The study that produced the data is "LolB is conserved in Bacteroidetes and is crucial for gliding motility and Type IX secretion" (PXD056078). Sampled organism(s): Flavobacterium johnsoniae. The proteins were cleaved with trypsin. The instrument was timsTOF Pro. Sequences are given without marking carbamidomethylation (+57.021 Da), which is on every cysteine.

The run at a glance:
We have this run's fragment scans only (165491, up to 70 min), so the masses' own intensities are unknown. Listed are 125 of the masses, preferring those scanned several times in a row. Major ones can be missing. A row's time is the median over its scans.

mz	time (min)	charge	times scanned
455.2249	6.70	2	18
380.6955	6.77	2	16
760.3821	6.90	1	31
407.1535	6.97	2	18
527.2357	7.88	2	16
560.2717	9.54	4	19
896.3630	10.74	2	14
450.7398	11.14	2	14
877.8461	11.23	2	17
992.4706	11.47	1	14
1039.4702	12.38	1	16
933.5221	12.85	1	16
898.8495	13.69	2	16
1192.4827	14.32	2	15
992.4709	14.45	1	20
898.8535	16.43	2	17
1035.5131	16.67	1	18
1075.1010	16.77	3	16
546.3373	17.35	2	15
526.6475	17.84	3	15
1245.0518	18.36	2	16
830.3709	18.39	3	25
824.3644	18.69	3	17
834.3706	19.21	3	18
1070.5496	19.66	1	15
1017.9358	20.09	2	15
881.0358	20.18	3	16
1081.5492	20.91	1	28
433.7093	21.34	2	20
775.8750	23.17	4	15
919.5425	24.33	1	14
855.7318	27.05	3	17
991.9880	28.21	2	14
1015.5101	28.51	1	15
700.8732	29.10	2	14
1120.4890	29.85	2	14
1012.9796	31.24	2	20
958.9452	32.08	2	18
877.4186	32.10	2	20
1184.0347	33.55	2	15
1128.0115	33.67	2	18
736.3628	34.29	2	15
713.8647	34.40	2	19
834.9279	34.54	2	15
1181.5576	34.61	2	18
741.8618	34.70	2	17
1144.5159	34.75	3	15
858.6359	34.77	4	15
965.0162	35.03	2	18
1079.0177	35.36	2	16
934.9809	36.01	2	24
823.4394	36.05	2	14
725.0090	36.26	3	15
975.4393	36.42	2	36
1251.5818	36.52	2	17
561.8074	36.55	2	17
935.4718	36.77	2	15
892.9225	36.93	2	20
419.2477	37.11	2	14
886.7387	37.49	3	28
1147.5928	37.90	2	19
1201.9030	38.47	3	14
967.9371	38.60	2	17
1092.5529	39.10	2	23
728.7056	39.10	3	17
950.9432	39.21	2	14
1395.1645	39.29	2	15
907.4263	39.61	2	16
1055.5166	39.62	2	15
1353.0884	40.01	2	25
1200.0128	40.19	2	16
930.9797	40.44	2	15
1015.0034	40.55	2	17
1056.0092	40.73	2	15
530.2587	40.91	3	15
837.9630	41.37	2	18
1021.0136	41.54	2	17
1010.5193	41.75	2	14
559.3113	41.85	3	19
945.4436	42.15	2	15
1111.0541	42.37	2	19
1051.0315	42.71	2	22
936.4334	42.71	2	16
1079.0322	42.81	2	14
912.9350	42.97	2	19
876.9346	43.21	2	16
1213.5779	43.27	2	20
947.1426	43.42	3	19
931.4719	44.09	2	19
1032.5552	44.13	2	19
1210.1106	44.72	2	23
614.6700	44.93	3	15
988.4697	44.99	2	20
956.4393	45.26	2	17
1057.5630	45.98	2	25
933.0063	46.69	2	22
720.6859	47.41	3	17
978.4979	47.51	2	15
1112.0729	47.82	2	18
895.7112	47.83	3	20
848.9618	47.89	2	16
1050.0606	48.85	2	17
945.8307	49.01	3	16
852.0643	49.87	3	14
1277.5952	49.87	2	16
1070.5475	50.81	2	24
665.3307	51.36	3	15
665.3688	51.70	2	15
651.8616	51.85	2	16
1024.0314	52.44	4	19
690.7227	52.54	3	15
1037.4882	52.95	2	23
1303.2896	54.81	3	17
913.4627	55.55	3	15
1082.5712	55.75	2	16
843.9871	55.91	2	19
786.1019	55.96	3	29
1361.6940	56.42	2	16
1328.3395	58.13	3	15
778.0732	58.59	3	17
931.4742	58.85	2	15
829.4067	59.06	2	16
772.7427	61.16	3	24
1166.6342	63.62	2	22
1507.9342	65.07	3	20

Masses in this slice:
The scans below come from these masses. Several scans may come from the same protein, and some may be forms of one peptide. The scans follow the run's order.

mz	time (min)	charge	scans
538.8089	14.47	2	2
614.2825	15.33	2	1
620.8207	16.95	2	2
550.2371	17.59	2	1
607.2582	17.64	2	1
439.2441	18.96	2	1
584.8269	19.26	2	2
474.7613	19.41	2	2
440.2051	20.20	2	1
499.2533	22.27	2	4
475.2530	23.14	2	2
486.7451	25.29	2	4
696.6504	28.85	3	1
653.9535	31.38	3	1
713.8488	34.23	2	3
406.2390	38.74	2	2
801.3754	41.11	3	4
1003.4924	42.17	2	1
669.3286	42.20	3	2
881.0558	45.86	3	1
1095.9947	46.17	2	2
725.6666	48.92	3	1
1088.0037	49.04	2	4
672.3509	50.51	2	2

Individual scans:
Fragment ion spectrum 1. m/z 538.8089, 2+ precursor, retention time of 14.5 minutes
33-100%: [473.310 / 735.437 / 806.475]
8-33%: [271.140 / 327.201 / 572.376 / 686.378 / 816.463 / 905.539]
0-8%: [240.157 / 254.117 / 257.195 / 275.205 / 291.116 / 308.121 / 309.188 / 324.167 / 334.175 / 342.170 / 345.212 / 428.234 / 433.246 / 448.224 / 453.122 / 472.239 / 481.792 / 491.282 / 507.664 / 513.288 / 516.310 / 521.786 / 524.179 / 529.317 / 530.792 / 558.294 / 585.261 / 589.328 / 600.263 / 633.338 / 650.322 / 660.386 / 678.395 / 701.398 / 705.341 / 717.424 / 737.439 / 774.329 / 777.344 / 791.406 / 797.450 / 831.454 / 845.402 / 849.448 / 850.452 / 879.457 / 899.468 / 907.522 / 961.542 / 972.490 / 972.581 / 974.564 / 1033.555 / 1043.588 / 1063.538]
Peak assignments: 275.205 y2+ +KK, 473.310 y4+ +PT, 572.376 y5+ +V, 735.437 y6+ +Y, 806.475 y7+ +A, 905.539 y8+ +V, 481.792 y9++ +G, 271.140 b3+ +NGV, 257.195 y2-H2O+, 717.424 y6-H2O+, 254.117 b3-NH3+, 324.167 b4-H2O+, 327.201 internal-PTK, 334.175 internal-VAY, 433.246 internal-VAYV
Call: NGVAYVPTKK
ID confidence: confident, 99%
From: Aminopeptidase (SAMN05444388_101787, A0A1M6Q3V5)

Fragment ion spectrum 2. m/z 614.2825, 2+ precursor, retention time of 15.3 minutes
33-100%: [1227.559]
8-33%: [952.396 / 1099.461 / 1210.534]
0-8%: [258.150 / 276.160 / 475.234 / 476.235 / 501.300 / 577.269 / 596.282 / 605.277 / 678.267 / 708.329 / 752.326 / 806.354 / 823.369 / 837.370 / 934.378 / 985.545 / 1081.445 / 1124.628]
Peak assignments: 276.160 y2+ +EK, 476.235 y4+ +AE, 708.329 y6+ +MT, 837.370 y7+ +E, 1099.461 y9+ +FD, 752.326 b6+, 823.369 b7+ +A, 952.396 b8+ +E, 1081.445 b9+ +E, 258.150 y2-H2O+, 934.378 y8-H2O+, 806.354 b7-NH3+, 605.277 precursor-H2O++, 1227.559 precursor+
Call: KFDEMTAEEK
ID confidence: confident, 99%
From: Aminopeptidase (SAMN05444388_101787, A0A1M6Q3V5)

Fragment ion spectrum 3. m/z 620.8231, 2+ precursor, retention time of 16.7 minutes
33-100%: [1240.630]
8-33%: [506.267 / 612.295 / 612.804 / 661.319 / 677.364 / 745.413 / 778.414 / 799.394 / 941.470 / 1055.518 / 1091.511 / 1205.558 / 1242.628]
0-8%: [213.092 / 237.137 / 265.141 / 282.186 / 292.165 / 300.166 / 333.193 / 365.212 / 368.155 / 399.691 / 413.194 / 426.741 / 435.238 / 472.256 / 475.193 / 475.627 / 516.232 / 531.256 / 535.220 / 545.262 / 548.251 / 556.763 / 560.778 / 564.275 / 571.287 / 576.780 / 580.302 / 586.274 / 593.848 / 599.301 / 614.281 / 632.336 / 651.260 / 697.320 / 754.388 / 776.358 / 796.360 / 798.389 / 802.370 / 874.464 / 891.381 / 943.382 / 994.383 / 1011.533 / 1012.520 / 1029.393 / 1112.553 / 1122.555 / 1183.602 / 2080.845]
Peak assignments: 365.212 y3+ +FAK, 580.302 y5+ +QS, 677.364 y6+ +P, 778.414 y7+ +T, 941.470 y8+ +Y, 1055.518 y9+ +N, 1183.602 y10+ +K, 300.166 b3+ +GKN, 564.275 b5+ +YT, 661.319 b6+ +P, 612.295 precursor-NH3++, 1240.630 precursor+, 531.256 internal-PQSFA
Call: GKNYTPQSFAK
ID confidence: confident, 99%
From: Aminopeptidase (SAMN05444388_101787, A0A1M6Q3V5)
Probably co-isolated: TEHELSQELR, charge 2, m/z 621.31; its peaks: 368.155 b3+, 632.336 y5+, 745.413 y6+, 874.464 y7+

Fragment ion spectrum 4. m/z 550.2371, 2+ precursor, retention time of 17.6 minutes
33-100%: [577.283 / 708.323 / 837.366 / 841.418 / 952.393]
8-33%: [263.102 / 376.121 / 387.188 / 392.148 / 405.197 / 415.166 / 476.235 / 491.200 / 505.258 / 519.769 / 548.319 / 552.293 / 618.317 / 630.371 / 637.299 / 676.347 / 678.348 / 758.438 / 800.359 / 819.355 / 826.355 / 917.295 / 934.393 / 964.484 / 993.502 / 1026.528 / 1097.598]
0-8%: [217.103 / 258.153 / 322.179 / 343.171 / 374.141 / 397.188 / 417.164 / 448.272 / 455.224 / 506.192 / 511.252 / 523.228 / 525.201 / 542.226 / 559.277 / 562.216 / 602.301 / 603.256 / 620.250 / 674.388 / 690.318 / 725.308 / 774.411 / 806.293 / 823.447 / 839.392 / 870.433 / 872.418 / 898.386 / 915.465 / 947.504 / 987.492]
Relative to scan 2, this peptide measures about 128.09 Da lighter. Recurring here: scan 2's y4+, y6+ and y7+.
Peak assignments: 405.197 y3+ +EEK, 476.235 y4+ +A, 577.283 y5+ +T, 708.323 y6+ +M, 837.366 y7+ +E, 952.393 y8+ +D, 263.102 b2+ +FD, 392.148 b3+ +E, 387.188 y3-H2O+, 559.277 y5-H2O+, 690.318 y6-H2O+, 819.355 y7-H2O+
Call: FDEMTAEEK
ID confidence: confident, 99%
From: Aminopeptidase (SAMN05444388_101787, A0A1M6Q3V5)

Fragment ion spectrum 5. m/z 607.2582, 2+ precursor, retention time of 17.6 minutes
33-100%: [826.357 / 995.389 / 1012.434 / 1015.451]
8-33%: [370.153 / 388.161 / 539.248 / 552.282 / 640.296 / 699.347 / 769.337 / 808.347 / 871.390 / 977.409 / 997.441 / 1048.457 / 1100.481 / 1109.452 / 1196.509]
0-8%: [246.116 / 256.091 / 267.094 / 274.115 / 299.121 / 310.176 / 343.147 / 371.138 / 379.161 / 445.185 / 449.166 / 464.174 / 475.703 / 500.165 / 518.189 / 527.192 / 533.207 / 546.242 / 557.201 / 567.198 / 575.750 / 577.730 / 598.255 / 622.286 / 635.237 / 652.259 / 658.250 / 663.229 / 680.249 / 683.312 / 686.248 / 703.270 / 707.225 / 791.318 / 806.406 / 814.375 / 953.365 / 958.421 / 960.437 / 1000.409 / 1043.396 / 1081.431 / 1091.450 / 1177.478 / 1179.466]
Peak assignments: 310.176 y2+ +YK, 539.248 y4+ +ND, 640.296 y5+ +T, 769.337 y6+ +E, 826.357 y7+ +G, 1012.434 y8+ +W, 388.161 b3+ +NSW, 445.185 b4+ +G, 622.286 y5-H2O+, 808.347 y7-H2O+, 370.153 b3-H2O+, 371.138 b3-NH3+, 557.201 b5-NH3+, 658.250 b6-NH3+, 598.255 precursor-H2O++
Call: NSWGETNDYK
ID confidence: confident, 99%
From: Aminopeptidase (SAMN05444388_101787, A0A1M6Q3V5)

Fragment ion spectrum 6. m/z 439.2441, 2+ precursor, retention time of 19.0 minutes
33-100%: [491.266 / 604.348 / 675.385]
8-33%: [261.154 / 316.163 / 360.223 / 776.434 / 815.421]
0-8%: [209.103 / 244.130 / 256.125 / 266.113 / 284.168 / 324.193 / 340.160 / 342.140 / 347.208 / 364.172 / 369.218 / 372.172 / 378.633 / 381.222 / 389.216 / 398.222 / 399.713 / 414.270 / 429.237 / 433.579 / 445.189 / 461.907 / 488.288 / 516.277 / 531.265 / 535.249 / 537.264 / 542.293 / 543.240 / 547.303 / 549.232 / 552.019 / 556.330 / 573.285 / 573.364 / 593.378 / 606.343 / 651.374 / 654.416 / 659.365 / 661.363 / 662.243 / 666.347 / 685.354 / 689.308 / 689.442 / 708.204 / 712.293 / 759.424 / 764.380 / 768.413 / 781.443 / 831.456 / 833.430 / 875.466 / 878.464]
Peak assignments: 261.154 y2+ +NK, 360.223 y3+ +V, 491.266 y4+ +M, 604.348 y5+ +L, 675.385 y6+ +A, 776.434 y7+ +T, 244.130 y2-NH3+, 256.125 b3-H2O+, 369.218 b4-H2O+
Call: TTALMVNK
ID confidence: confident, 99%
From: Aminopeptidase (SAMN05444388_101787, A0A1M6Q3V5)

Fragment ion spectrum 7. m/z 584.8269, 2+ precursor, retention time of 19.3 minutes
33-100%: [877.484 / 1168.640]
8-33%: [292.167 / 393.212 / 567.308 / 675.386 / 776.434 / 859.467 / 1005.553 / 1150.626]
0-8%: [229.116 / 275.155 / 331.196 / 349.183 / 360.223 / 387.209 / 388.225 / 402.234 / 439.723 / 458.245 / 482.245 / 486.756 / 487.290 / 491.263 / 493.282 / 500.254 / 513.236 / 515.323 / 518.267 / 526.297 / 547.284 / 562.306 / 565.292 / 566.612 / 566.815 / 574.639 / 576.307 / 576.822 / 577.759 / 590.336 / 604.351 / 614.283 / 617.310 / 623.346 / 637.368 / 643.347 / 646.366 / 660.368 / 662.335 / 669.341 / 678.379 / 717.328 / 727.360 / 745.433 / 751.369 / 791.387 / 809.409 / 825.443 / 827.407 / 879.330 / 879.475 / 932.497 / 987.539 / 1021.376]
Against scan 6, the neutral mass is about 291.17 Da heavier. Shared peaks include that scan's y3+, y4+, y5+, y6+ and y7+.
Peak assignments: 360.223 y3+ +VNK, 491.263 y4+ +M, 604.351 y5+ +L, 675.386 y6+ +A, 776.434 y7+ +T, 877.484 y8+ +T, 292.167 b2+ +YK, 393.212 b3+ +T, 565.292 b5+ +TA, 678.379 b6+ +L, 809.409 b7+ +M, 859.467 y8-H2O+, 547.284 b5-H2O+, 660.368 b6-H2O+, 576.307 precursor-NH3++, 1168.640 precursor+, 331.196 internal-KTT, 402.234 internal-KTTA, 458.245 internal-LMVN
Call: YKTTALMVNK
ID confidence: confident, 99%
From: Aminopeptidase (SAMN05444388_101787, A0A1M6Q3V5)

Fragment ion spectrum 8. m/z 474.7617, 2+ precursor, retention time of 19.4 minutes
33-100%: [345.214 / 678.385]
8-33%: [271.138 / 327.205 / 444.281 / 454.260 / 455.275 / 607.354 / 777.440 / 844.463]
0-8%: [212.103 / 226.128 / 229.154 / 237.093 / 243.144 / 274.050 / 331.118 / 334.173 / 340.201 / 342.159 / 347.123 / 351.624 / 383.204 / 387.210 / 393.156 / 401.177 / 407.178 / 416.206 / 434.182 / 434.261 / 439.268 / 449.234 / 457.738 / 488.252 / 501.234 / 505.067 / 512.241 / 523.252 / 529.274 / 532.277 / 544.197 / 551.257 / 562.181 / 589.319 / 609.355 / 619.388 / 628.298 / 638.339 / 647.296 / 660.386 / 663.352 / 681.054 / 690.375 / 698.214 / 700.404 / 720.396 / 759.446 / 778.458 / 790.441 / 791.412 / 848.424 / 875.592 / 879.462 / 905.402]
Relative to scan 1, the neutral mass is about 128.09 Da lighter. Recurring here: scan 1's b3+. Shifted by that mass: scan 1's y4+ to 345.214 (y3+ here), y5+ to 444.281 (y4+ here), y6+ to 607.354 (y5+ here), y7+ to 678.385 (y6+ here), y8+ to 777.440 (y7+ here).
Peak assignments: 345.214 y3+ +PTK, 444.281 y4+ +V, 607.354 y5+ +Y, 678.385 y6+ +A, 777.440 y7+ +V, 271.138 b3+ +NGV, 327.205 y3-H2O+, 759.446 y7-H2O+, 243.144 a3+
Call: NGVAYVPTK
ID confidence: confident, 99%
From: Aminopeptidase (SAMN05444388_101787, A0A1M6Q3V5)

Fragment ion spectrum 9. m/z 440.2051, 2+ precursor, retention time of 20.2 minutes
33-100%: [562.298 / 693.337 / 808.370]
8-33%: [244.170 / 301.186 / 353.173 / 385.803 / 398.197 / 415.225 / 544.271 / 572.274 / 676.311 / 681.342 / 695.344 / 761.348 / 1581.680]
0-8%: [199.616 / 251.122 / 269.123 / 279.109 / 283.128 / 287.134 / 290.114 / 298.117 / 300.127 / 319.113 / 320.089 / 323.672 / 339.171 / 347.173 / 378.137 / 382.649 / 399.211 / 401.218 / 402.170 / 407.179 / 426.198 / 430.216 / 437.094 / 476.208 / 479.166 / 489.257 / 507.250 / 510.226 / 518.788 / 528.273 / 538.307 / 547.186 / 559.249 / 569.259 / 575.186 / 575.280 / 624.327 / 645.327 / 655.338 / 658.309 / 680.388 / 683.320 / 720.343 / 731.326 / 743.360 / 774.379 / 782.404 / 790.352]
Peak assignments: 244.170 y2+ +PK, 301.186 y3+ +G, 415.225 y4+ +N, 562.298 y5+ +F, 693.337 y6+ +M, 347.173 y6++, 808.370 y7+ +D, 398.197 y4-NH3+, 676.311 y6-NH3+, 790.352 y7-H2O+, 290.114 a3+, 269.123 internal-NGP
Call: ADMFNGPK
ID confidence: confident, 99%
From: Aminopeptidase (SAMN05444388_101787, A0A1M6Q3V5)

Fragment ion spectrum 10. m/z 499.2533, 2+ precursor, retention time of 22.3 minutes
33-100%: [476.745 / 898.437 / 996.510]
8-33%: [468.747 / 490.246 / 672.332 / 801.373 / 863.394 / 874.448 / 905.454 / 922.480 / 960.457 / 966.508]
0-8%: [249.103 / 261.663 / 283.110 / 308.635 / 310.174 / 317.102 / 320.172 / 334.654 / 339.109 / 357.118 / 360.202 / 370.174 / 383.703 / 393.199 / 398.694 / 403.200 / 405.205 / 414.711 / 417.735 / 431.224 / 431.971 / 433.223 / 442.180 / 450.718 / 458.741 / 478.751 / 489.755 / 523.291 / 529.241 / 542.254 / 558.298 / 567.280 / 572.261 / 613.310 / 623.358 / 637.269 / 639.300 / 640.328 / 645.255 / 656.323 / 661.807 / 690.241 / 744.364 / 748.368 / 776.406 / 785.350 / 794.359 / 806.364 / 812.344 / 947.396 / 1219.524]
Peak assignments: 310.174 y2+ +YK, 558.298 y4+ +FT, 672.332 y5+ +N, 801.373 y6+ +E, 898.437 y7+ +P, 490.246 precursor-H2O++
Call: VPENFTYK
ID confidence: confident, 99%
From: Aminopeptidase (SAMN05444388_101787, A0A1M6Q3V5)

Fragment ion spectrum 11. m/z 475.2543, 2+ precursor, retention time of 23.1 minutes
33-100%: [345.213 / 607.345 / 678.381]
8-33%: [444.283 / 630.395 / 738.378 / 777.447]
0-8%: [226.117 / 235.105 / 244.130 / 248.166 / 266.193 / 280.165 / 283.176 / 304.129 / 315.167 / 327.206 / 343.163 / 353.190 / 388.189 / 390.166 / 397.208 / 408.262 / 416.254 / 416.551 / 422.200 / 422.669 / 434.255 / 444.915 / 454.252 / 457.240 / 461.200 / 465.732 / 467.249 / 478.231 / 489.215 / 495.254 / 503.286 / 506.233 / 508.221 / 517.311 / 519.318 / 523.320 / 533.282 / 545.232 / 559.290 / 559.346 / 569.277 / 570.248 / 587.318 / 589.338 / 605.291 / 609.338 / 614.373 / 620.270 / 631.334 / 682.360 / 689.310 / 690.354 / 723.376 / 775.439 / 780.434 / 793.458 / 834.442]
Compared with scan 8, this peptide measures about 0.99 Da heavier. Recurring here: that scan's y3+, y4+, y5+, y6+ and y7+.
Peak assignments: 345.213 y3+ +PTK, 444.283 y4+ +V, 607.345 y5+ +Y, 678.381 y6+ +A, 777.447 y7+ +V, 343.163 b4+, 506.233 b5+ +Y, 605.291 b6+ +V, 327.206 y3-H2O+, 589.338 y5-H2O+, 244.130 a3+, 315.167 a4+, 478.231 a5+
Call: N[+0.9840]GVAYVPTK
ID confidence: confident, 98%
From: Aminopeptidase (SAMN05444388_101787, A0A1M6Q3V5)

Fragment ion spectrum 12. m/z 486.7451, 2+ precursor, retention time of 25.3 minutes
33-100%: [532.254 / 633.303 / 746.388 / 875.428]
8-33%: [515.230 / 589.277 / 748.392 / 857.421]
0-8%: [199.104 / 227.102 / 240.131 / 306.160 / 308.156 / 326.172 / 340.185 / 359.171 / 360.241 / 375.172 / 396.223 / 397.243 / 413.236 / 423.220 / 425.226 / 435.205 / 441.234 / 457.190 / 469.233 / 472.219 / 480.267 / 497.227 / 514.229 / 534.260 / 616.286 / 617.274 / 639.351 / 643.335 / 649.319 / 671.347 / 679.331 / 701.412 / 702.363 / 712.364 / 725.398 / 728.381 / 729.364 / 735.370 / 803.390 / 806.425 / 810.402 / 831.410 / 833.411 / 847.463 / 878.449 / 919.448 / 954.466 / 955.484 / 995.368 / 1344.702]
Peak assignments: 306.160 y2+ +MR, 435.205 y3+ +E, 532.254 y4+ +P, 633.303 y5+ +T, 746.388 y6+ +I, 875.428 y7+ +E, 227.102 b2+ +PE, 340.185 b3+ +I, 441.234 b4+ +T, 515.230 y4-NH3+, 728.381 y6-H2O+, 729.364 y6-NH3+, 857.421 y7-H2O+, 423.220 b4-H2O+, 649.319 b6-H2O+, 199.104 a2+, 413.236 a4+
Call: PEITPEMR
ID confidence: confident, 99%
From: Aminopeptidase (SAMN05444388_101787, A0A1M6Q3V5)

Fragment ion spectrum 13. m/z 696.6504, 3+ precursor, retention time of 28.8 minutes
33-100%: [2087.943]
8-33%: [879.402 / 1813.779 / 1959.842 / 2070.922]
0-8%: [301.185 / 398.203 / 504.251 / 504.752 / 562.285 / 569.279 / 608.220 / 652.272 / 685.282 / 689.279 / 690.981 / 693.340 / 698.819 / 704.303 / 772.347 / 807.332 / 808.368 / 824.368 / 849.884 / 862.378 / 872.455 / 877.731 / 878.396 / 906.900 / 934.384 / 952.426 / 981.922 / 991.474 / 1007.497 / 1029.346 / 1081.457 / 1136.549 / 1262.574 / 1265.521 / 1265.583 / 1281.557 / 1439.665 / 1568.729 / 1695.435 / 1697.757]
Compared with scan 2, this peptide measures about 860.38 Da heavier. Recurring here: that scan's b9+. Shifted by that mass: that scan's y2+ to 1136.549 (y10+ here), y6+ to 1568.729 (y14+ here), y7+ to 1697.757 (y15+ here), y9+ to 1959.842 (y17+ here).
Peak assignments: 301.185 y3+ +GPK, 693.340 y6+ +MFN, 808.368 y7+ +D, 879.402 y8+ +A, 1007.497 y9+ +K, 504.251 y9++, 1136.549 y10+ +E, 1265.583 y11+ +E, 1568.729 y14+ +MTA, 1697.757 y15+ +E, 906.900 y16++ +D, 1959.842 y17+ +F, 952.426 b8+, 1081.457 b9+ +E, 398.203 y4-NH3+, 862.378 y8-NH3+, 934.384 b8-H2O+, 1262.574 b11-H2O+, 690.981 precursor-NH3+++, 2087.943 precursor+
Call: KFDEMTAEEKADMFNGPK
ID confidence: confident, 99%
From: Aminopeptidase (SAMN05444388_101787, A0A1M6Q3V5)

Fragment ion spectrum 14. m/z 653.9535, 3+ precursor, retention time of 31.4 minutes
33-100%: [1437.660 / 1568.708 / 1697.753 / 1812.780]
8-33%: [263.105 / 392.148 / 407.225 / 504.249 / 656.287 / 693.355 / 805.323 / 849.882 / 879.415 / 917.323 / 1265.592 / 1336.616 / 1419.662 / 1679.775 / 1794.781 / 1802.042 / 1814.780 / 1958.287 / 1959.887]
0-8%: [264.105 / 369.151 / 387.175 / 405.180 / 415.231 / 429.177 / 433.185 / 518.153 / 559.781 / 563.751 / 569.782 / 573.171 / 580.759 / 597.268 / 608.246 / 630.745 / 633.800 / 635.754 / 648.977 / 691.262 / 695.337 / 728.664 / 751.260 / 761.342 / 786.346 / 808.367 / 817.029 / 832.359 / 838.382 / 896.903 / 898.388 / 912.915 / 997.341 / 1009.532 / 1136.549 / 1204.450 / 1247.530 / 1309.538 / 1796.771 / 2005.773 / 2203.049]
Relative to scan 13, the neutral mass is about 128.09 Da lighter. Shared peaks include scan 13's y7+, y8+, y9++, y10+, y11+, y14+ and y15+.
Peak assignments: 415.231 y4+, 808.367 y7+ +DMF, 879.415 y8+ +A, 504.249 y9++ +K, 1136.549 y10+ +E, 1265.592 y11+ +E, 1336.616 y12+ +A, 1437.660 y13+ +T, 1568.708 y14+ +M, 1697.753 y15+ +E, 1812.780 y16+ +D, 263.105 b2+ +FD, 392.148 b3+ +E, 1419.662 y13-H2O+, 1794.781 y16-H2O+, 898.388 y16-NH3++, 691.262 b12-NH3++
Call: FDEMTAEEKADMFNGPK
ID confidence: confident, 99%
From: Aminopeptidase (SAMN05444388_101787, A0A1M6Q3V5)

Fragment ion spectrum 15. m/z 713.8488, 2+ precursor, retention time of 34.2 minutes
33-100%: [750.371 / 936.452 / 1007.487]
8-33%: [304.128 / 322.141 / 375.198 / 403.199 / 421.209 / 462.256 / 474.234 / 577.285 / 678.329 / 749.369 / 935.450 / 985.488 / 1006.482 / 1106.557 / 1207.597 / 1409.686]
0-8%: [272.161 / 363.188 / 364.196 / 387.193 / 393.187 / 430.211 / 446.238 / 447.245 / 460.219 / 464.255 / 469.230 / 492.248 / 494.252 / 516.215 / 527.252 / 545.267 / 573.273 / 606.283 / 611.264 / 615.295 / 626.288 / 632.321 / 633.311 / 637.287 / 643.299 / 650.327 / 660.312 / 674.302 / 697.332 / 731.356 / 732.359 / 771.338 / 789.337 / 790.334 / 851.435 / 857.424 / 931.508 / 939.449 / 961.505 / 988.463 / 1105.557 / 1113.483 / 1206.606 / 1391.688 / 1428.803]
Peak assignments: 363.188 y3+ +SEK, 462.256 y4+ +V, 577.285 y5+ +D, 935.450 y8+ +WAT, 1006.482 y9+ +A, 1105.557 y10+ +V, 1206.606 y11+ +T, 322.141 b3+ +GYT, 421.209 b4+ +V, 492.248 b5+ +A, 678.329 b6+ +W, 749.369 b7+ +A, 304.128 b3-H2O+, 403.199 b4-H2O+, 474.234 b5-H2O+, 660.312 b6-H2O+, 731.356 b7-H2O+, 464.255 a5+, 272.161 internal-TVA, 430.211 internal-AWAT
Call: GYTVAWATDVSEK
ID confidence: confident, 99%
From: Aminopeptidase (SAMN05444388_101787, A0A1M6Q3V5)

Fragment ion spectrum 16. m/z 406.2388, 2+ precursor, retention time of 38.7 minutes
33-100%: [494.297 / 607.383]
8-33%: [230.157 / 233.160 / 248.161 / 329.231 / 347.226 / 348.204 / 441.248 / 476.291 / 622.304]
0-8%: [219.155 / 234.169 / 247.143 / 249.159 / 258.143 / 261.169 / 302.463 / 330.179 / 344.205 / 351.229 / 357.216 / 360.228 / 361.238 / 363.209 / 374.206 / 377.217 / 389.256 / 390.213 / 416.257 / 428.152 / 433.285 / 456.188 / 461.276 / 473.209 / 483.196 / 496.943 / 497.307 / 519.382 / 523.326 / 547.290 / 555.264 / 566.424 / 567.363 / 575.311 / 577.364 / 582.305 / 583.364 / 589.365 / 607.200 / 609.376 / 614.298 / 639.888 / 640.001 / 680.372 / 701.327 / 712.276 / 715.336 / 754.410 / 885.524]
Peak assignments: 248.161 y2+ +TK, 347.226 y3+ +V, 494.297 y4+ +F, 607.383 y5+ +L, 476.291 y4-H2O+, 589.365 y5-H2O+, 247.143 internal-FV, 360.228 internal-LFV, 461.276 internal-LFVT
Call: GFLFVTK
ID confidence: fairly confident, 95%
From: Aminopeptidase (SAMN05444388_101787, A0A1M6Q3V5)

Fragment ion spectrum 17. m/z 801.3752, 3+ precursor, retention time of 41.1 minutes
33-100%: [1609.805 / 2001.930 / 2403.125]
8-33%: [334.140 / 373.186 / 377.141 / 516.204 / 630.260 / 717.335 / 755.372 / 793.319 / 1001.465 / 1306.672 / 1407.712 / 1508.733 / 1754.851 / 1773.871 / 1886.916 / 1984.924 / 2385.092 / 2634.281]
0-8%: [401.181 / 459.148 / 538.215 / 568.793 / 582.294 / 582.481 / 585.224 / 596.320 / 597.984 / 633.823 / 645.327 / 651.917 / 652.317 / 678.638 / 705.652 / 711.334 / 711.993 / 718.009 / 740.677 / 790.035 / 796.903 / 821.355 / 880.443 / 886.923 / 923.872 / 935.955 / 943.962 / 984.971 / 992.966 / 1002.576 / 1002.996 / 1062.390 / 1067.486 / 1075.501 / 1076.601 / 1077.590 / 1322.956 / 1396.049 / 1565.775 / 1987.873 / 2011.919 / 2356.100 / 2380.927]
Peak assignments: 1076.601 y10+, 596.320 y11++ +D, 1306.672 y12+ +D, 1407.712 y13+ +T, 1508.733 y14+ +T, 1609.805 y15+ +T, 886.923 y16++ +Y, 1886.916 y17+ +N, 943.962 y17++, 2001.930 y18+ +D, 1001.465 y18++, 401.181 b4+, 516.204 b5+ +D, 630.260 b6+ +N, 793.319 b7+ +Y, 645.327 y12-NH3++, 796.903 y15-NH3++, 1754.851 y16-H2O+, 1984.924 y18-NH3+, 992.966 y18-NH3++, 373.186 a4+, 334.140 internal-AFD
Call: [-17.0265]-QAAFDNYTTTDDHGMHIIGLAK
ID confidence: fairly confident, 90%
From: Aminopeptidase (SAMN05444388_101787, A0A1M6Q3V5)

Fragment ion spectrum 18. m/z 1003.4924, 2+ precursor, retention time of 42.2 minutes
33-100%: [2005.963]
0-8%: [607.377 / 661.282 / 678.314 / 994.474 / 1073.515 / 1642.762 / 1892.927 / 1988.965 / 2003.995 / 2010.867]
Peak assignments: 607.377 y5+, 994.474 precursor-H2O++, 2005.963 precursor+
Call: NSWGETNDYKGFLFVTK
ID confidence: tentative, 60%
From: Aminopeptidase (SAMN05444388_101787, A0A1M6Q3V5), if the peptide is right

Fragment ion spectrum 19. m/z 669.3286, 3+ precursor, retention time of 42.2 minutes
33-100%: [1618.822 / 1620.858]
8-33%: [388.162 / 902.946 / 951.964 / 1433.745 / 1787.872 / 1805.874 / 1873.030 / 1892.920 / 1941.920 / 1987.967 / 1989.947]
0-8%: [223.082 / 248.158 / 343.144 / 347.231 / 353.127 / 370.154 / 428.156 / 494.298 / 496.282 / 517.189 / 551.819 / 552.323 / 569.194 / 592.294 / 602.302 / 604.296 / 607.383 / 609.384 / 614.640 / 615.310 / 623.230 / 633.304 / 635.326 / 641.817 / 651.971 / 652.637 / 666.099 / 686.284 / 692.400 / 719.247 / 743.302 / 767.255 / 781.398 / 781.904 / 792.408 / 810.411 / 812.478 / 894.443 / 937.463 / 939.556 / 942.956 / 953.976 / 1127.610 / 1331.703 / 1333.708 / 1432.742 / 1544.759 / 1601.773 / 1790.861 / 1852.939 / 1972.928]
Relative to scan 5, this peptide measures about 792.46 Da heavier. Recurring here: that scan's b3+. Shifted by that mass: scan 5's y4+ to 1331.703 (y11+ here), y5+ to 1432.742 (y12+ here), y7+ to 1618.822 (y14+ here).
Peak assignments: 248.158 y2+ +TK, 347.231 y3+ +V, 494.298 y4+ +F, 607.383 y5+ +L, 939.556 y8+ +KGF, 551.819 y9++ +Y, 1331.703 y11+ +ND, 1432.742 y12+ +T, 781.398 y13++ +E, 1618.822 y14+ +G, 902.946 y15++ +W, 602.302 y15+++, 388.162 b3+ +NSW, 1544.759 y13-NH3+, 1601.773 y14-NH3+, 1787.872 y15-NH3+, 894.443 y15-NH3++, 937.463 y16-H2O++, 370.154 b3-H2O+, 428.156 b4-NH3+, 1433.745 y12+ isotope
Call: NSWGETNDYKGFLFVTK
ID confidence: confident, 99%
From: Aminopeptidase (SAMN05444388_101787, A0A1M6Q3V5)

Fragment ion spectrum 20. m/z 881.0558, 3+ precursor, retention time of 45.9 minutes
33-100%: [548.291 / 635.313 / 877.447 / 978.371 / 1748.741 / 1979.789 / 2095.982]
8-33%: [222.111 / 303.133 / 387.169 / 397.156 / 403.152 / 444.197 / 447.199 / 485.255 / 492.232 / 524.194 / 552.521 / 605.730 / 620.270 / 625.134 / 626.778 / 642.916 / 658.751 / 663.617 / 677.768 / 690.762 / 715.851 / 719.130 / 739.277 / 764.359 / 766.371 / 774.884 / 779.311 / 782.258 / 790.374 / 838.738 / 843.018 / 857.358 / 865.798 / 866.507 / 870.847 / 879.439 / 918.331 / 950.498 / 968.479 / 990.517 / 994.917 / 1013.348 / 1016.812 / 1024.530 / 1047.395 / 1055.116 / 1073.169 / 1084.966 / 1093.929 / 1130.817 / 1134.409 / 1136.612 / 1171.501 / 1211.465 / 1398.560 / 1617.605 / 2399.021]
Peak assignments: 548.291 y4+, 635.313 y5+ +S, 764.359 y6+ +E, 877.447 y7+ +L, 1024.530 y8+ +F, 1171.501 y20++, 2399.021 y21+ +G, 387.169 b4+, 978.371 b9+, 1617.605 b15+, 1047.395 b10-H2O+, 1211.465 b11-NH3+, 1398.560 b13-H2O+
Call: NQGSSGTCWSYSTNSFLESEMIR
ID confidence: fairly confident, 90%
From: Aminopeptidase (SAMN05444388_101787, A0A1M6Q3V5)

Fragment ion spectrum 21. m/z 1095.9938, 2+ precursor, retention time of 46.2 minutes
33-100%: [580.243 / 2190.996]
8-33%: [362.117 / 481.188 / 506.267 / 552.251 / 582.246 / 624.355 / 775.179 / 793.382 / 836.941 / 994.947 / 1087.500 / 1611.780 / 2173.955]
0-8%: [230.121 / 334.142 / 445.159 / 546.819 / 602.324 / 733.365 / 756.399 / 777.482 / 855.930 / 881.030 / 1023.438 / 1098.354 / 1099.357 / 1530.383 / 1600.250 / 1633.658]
Peak assignments: 994.947 y16++, 334.142 b3+ +TTM, 481.188 b4+ +M[+15.9949], 580.243 b5+ +V, 506.267 y4-NH3+, 552.251 a5+, 1087.500 precursor-NH3++, 2190.996 precursor+
Call: TTMM[+15.9949]VPDNWSFDQVYNVK
ID confidence: tentative, 60%
From: Aminopeptidase (SAMN05444388_101787, A0A1M6Q3V5), if the peptide is right

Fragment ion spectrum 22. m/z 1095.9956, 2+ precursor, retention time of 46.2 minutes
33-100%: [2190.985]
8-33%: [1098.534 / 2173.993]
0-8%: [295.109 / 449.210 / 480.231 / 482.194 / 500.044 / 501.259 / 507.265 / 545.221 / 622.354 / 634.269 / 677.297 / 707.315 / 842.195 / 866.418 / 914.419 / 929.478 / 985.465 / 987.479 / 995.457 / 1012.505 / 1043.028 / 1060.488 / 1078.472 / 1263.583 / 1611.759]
Peak assignments: 622.354 y5+, 1012.505 y8+ +FDQ, 1611.759 y13+, 677.297 b6+, 2190.985 precursor+
Call: TTMM[+15.9949]VPDNWSFDQVYNVK
ID confidence: tentative, 40%
Lower-ranked matches: TTM[+15.9949]MVPDNWSFDQVYNVK (doubtful, 20%)
The peaks do not settle the modification site.
From: Aminopeptidase (SAMN05444388_101787, A0A1M6Q3V5), if the peptide is right

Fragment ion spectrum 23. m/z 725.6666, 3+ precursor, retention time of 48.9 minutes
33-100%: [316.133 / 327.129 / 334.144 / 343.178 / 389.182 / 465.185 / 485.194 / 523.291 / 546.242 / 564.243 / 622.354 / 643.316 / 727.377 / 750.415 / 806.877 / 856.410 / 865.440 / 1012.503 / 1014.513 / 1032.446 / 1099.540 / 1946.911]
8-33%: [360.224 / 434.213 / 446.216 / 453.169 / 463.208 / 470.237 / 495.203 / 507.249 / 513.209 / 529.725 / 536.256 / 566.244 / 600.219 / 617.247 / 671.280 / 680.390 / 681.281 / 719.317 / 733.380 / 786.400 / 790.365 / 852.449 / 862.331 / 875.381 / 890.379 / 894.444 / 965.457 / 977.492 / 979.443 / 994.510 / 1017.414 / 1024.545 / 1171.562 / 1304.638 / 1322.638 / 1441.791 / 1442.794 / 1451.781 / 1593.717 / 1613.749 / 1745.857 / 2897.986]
Peak assignments: 360.224 y3+ +NVK, 523.291 y4+ +Y, 622.354 y5+ +V, 750.415 y6+ +Q, 865.440 y7+ +D, 1012.503 y8+ +F, 1099.540 y9+ +S, 643.316 y10++ +W, 334.144 b3+ +TTM, 465.185 b4+ +M, 564.243 b5+ +V, 890.379 b8+ +PDN, 733.380 y6-NH3+, 994.510 y8-H2O+, 1593.717 y13-H2O+, 316.133 b3-H2O+, 546.242 b5-H2O+, 536.256 a5+, 327.129 internal-PDN, 463.208 internal-TMMV, 513.209 internal-PDNW
Call: TTMMVPDNWSFDQVYNVK
ID confidence: confident, 99%
From: Aminopeptidase (SAMN05444388_101787, A0A1M6Q3V5)

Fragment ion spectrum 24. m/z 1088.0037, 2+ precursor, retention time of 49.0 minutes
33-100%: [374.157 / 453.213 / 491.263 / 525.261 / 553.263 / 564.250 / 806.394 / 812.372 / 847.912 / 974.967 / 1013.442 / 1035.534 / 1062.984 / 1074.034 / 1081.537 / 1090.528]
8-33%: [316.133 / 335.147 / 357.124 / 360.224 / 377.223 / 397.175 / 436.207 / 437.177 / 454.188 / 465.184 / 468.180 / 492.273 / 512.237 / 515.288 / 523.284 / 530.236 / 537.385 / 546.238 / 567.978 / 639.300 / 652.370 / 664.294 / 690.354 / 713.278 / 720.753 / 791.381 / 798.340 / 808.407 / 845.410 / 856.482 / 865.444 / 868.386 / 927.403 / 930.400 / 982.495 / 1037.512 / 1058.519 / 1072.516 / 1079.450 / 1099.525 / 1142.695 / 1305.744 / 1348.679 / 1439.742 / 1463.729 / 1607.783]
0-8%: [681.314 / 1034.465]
Same neutral mass as scan 23, in a different charge state and at about the same time. Shared peaks include that scan's b4+, b5+, y3+, y4+, y7+ and y9+.
Peak assignments: 360.224 y3+ +NVK, 523.284 y4+ +Y, 865.444 y7+ +DQV, 1099.525 y9+ +SF, 465.184 b4+, 564.250 b5+ +V, 1081.537 y9-H2O+, 316.133 b3-H2O+, 546.238 b5-H2O+
Call: TTMMVPDNWSFDQVYNVK
ID confidence: fairly confident, 90%
From: Aminopeptidase (SAMN05444388_101787, A0A1M6Q3V5)

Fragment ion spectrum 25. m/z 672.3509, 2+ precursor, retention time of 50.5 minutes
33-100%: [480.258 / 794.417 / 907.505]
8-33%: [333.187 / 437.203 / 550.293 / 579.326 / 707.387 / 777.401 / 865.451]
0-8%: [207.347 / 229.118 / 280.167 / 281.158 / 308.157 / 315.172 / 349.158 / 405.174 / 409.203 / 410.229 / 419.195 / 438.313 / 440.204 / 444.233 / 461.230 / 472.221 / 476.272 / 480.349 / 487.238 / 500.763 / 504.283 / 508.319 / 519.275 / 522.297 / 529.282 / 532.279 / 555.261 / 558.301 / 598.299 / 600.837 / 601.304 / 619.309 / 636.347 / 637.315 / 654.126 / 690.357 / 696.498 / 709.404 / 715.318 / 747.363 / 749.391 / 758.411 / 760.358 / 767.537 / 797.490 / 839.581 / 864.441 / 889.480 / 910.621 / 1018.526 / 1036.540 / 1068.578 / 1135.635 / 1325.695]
Peak assignments: 333.187 y3+ +SAR, 480.258 y4+ +F, 579.326 y5+ +V, 707.387 y6+ +Q, 794.417 y7+ +S, 907.505 y8+ +L, 1036.540 y9+ +E, 308.157 b3+ +[-17.0265]-QPV, 437.203 b4+ +E, 550.293 b5+ +L, 637.315 b6+ +S, 864.441 b8+ +QV, 315.172 y3-H2O+, 690.357 y6-NH3+, 777.401 y7-NH3+, 889.480 y8-H2O+, 1018.526 y9-H2O+, 419.195 b4-H2O+, 532.279 b5-H2O+, 619.309 b6-H2O+, 747.363 b7-H2O+, 280.167 a3+, 229.118 internal-VE
Call: [-17.0265]-QPVELSQVFSAR
ID confidence: confident, 99%
From: Aminopeptidase (SAMN05444388_101787, A0A1M6Q3V5)

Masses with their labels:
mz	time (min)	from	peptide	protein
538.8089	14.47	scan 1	NGVAYVPTKK	Aminopeptidase (A0A1M6Q3V5)
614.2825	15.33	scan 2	KFDEMTAEEK	Aminopeptidase (A0A1M6Q3V5)
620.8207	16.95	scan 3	GKNYTPQSFAK	Aminopeptidase (A0A1M6Q3V5)
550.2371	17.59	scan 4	FDEMTAEEK	Aminopeptidase (A0A1M6Q3V5)
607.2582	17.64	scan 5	NSWGETNDYK	Aminopeptidase (A0A1M6Q3V5)
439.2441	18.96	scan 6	TTALMVNK	Aminopeptidase (A0A1M6Q3V5)
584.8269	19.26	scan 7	YKTTALMVNK	Aminopeptidase (A0A1M6Q3V5)
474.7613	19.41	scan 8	NGVAYVPTK	Aminopeptidase (A0A1M6Q3V5)
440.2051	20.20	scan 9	ADMFNGPK	Aminopeptidase (A0A1M6Q3V5)
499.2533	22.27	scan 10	VPENFTYK	Aminopeptidase (A0A1M6Q3V5)
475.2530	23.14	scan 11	N[+0.9840]GVAYVPTK	Aminopeptidase (A0A1M6Q3V5)
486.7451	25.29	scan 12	PEITPEMR	Aminopeptidase (A0A1M6Q3V5)
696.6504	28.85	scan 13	KFDEMTAEEKADMFNGPK	Aminopeptidase (A0A1M6Q3V5)
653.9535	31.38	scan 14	FDEMTAEEKADMFNGPK	Aminopeptidase (A0A1M6Q3V5)
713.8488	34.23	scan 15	GYTVAWATDVSEK	Aminopeptidase (A0A1M6Q3V5)
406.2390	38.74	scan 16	GFLFVTK	Aminopeptidase (A0A1M6Q3V5)
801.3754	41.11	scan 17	[-17.0265]-QAAFDNYTTTDDHGMHIIGLAK	Aminopeptidase (A0A1M6Q3V5)
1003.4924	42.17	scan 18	NSWGETNDYKGFLFVTK (uncertain)	Aminopeptidase (A0A1M6Q3V5), if the peptide is right
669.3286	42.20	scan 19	NSWGETNDYKGFLFVTK	Aminopeptidase (A0A1M6Q3V5)
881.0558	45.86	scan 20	NQGSSGTCWSYSTNSFLESEMIR	Aminopeptidase (A0A1M6Q3V5)
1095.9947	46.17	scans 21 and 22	TTMM[+15.9949]VPDNWSFDQVYNVK (uncertain)	Aminopeptidase (A0A1M6Q3V5), if the peptide is right
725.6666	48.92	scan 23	TTMMVPDNWSFDQVYNVK	Aminopeptidase (A0A1M6Q3V5)
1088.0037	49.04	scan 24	TTMMVPDNWSFDQVYNVK	Aminopeptidase (A0A1M6Q3V5)
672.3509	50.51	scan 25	[-17.0265]-QPVELSQVFSAR	Aminopeptidase (A0A1M6Q3V5)

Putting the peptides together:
- Scans 1, 2, 3, 4, 5, 6, 7, 8, 9, 10, 11, 12, 13, 14, 15, 16, 17, 19, 20, 23, 24 and 25: 20 peptides of Aminopeptidase (SAMN05444388_101787, A0A1M6Q3V5). These scans cover residues 59-81, 85-96, 192-210, 235-252, 267-279, 285-311, 314-343, 355-371 and 376-385 of its 398 residues. Scans 18, 21 and 22 may belong here too.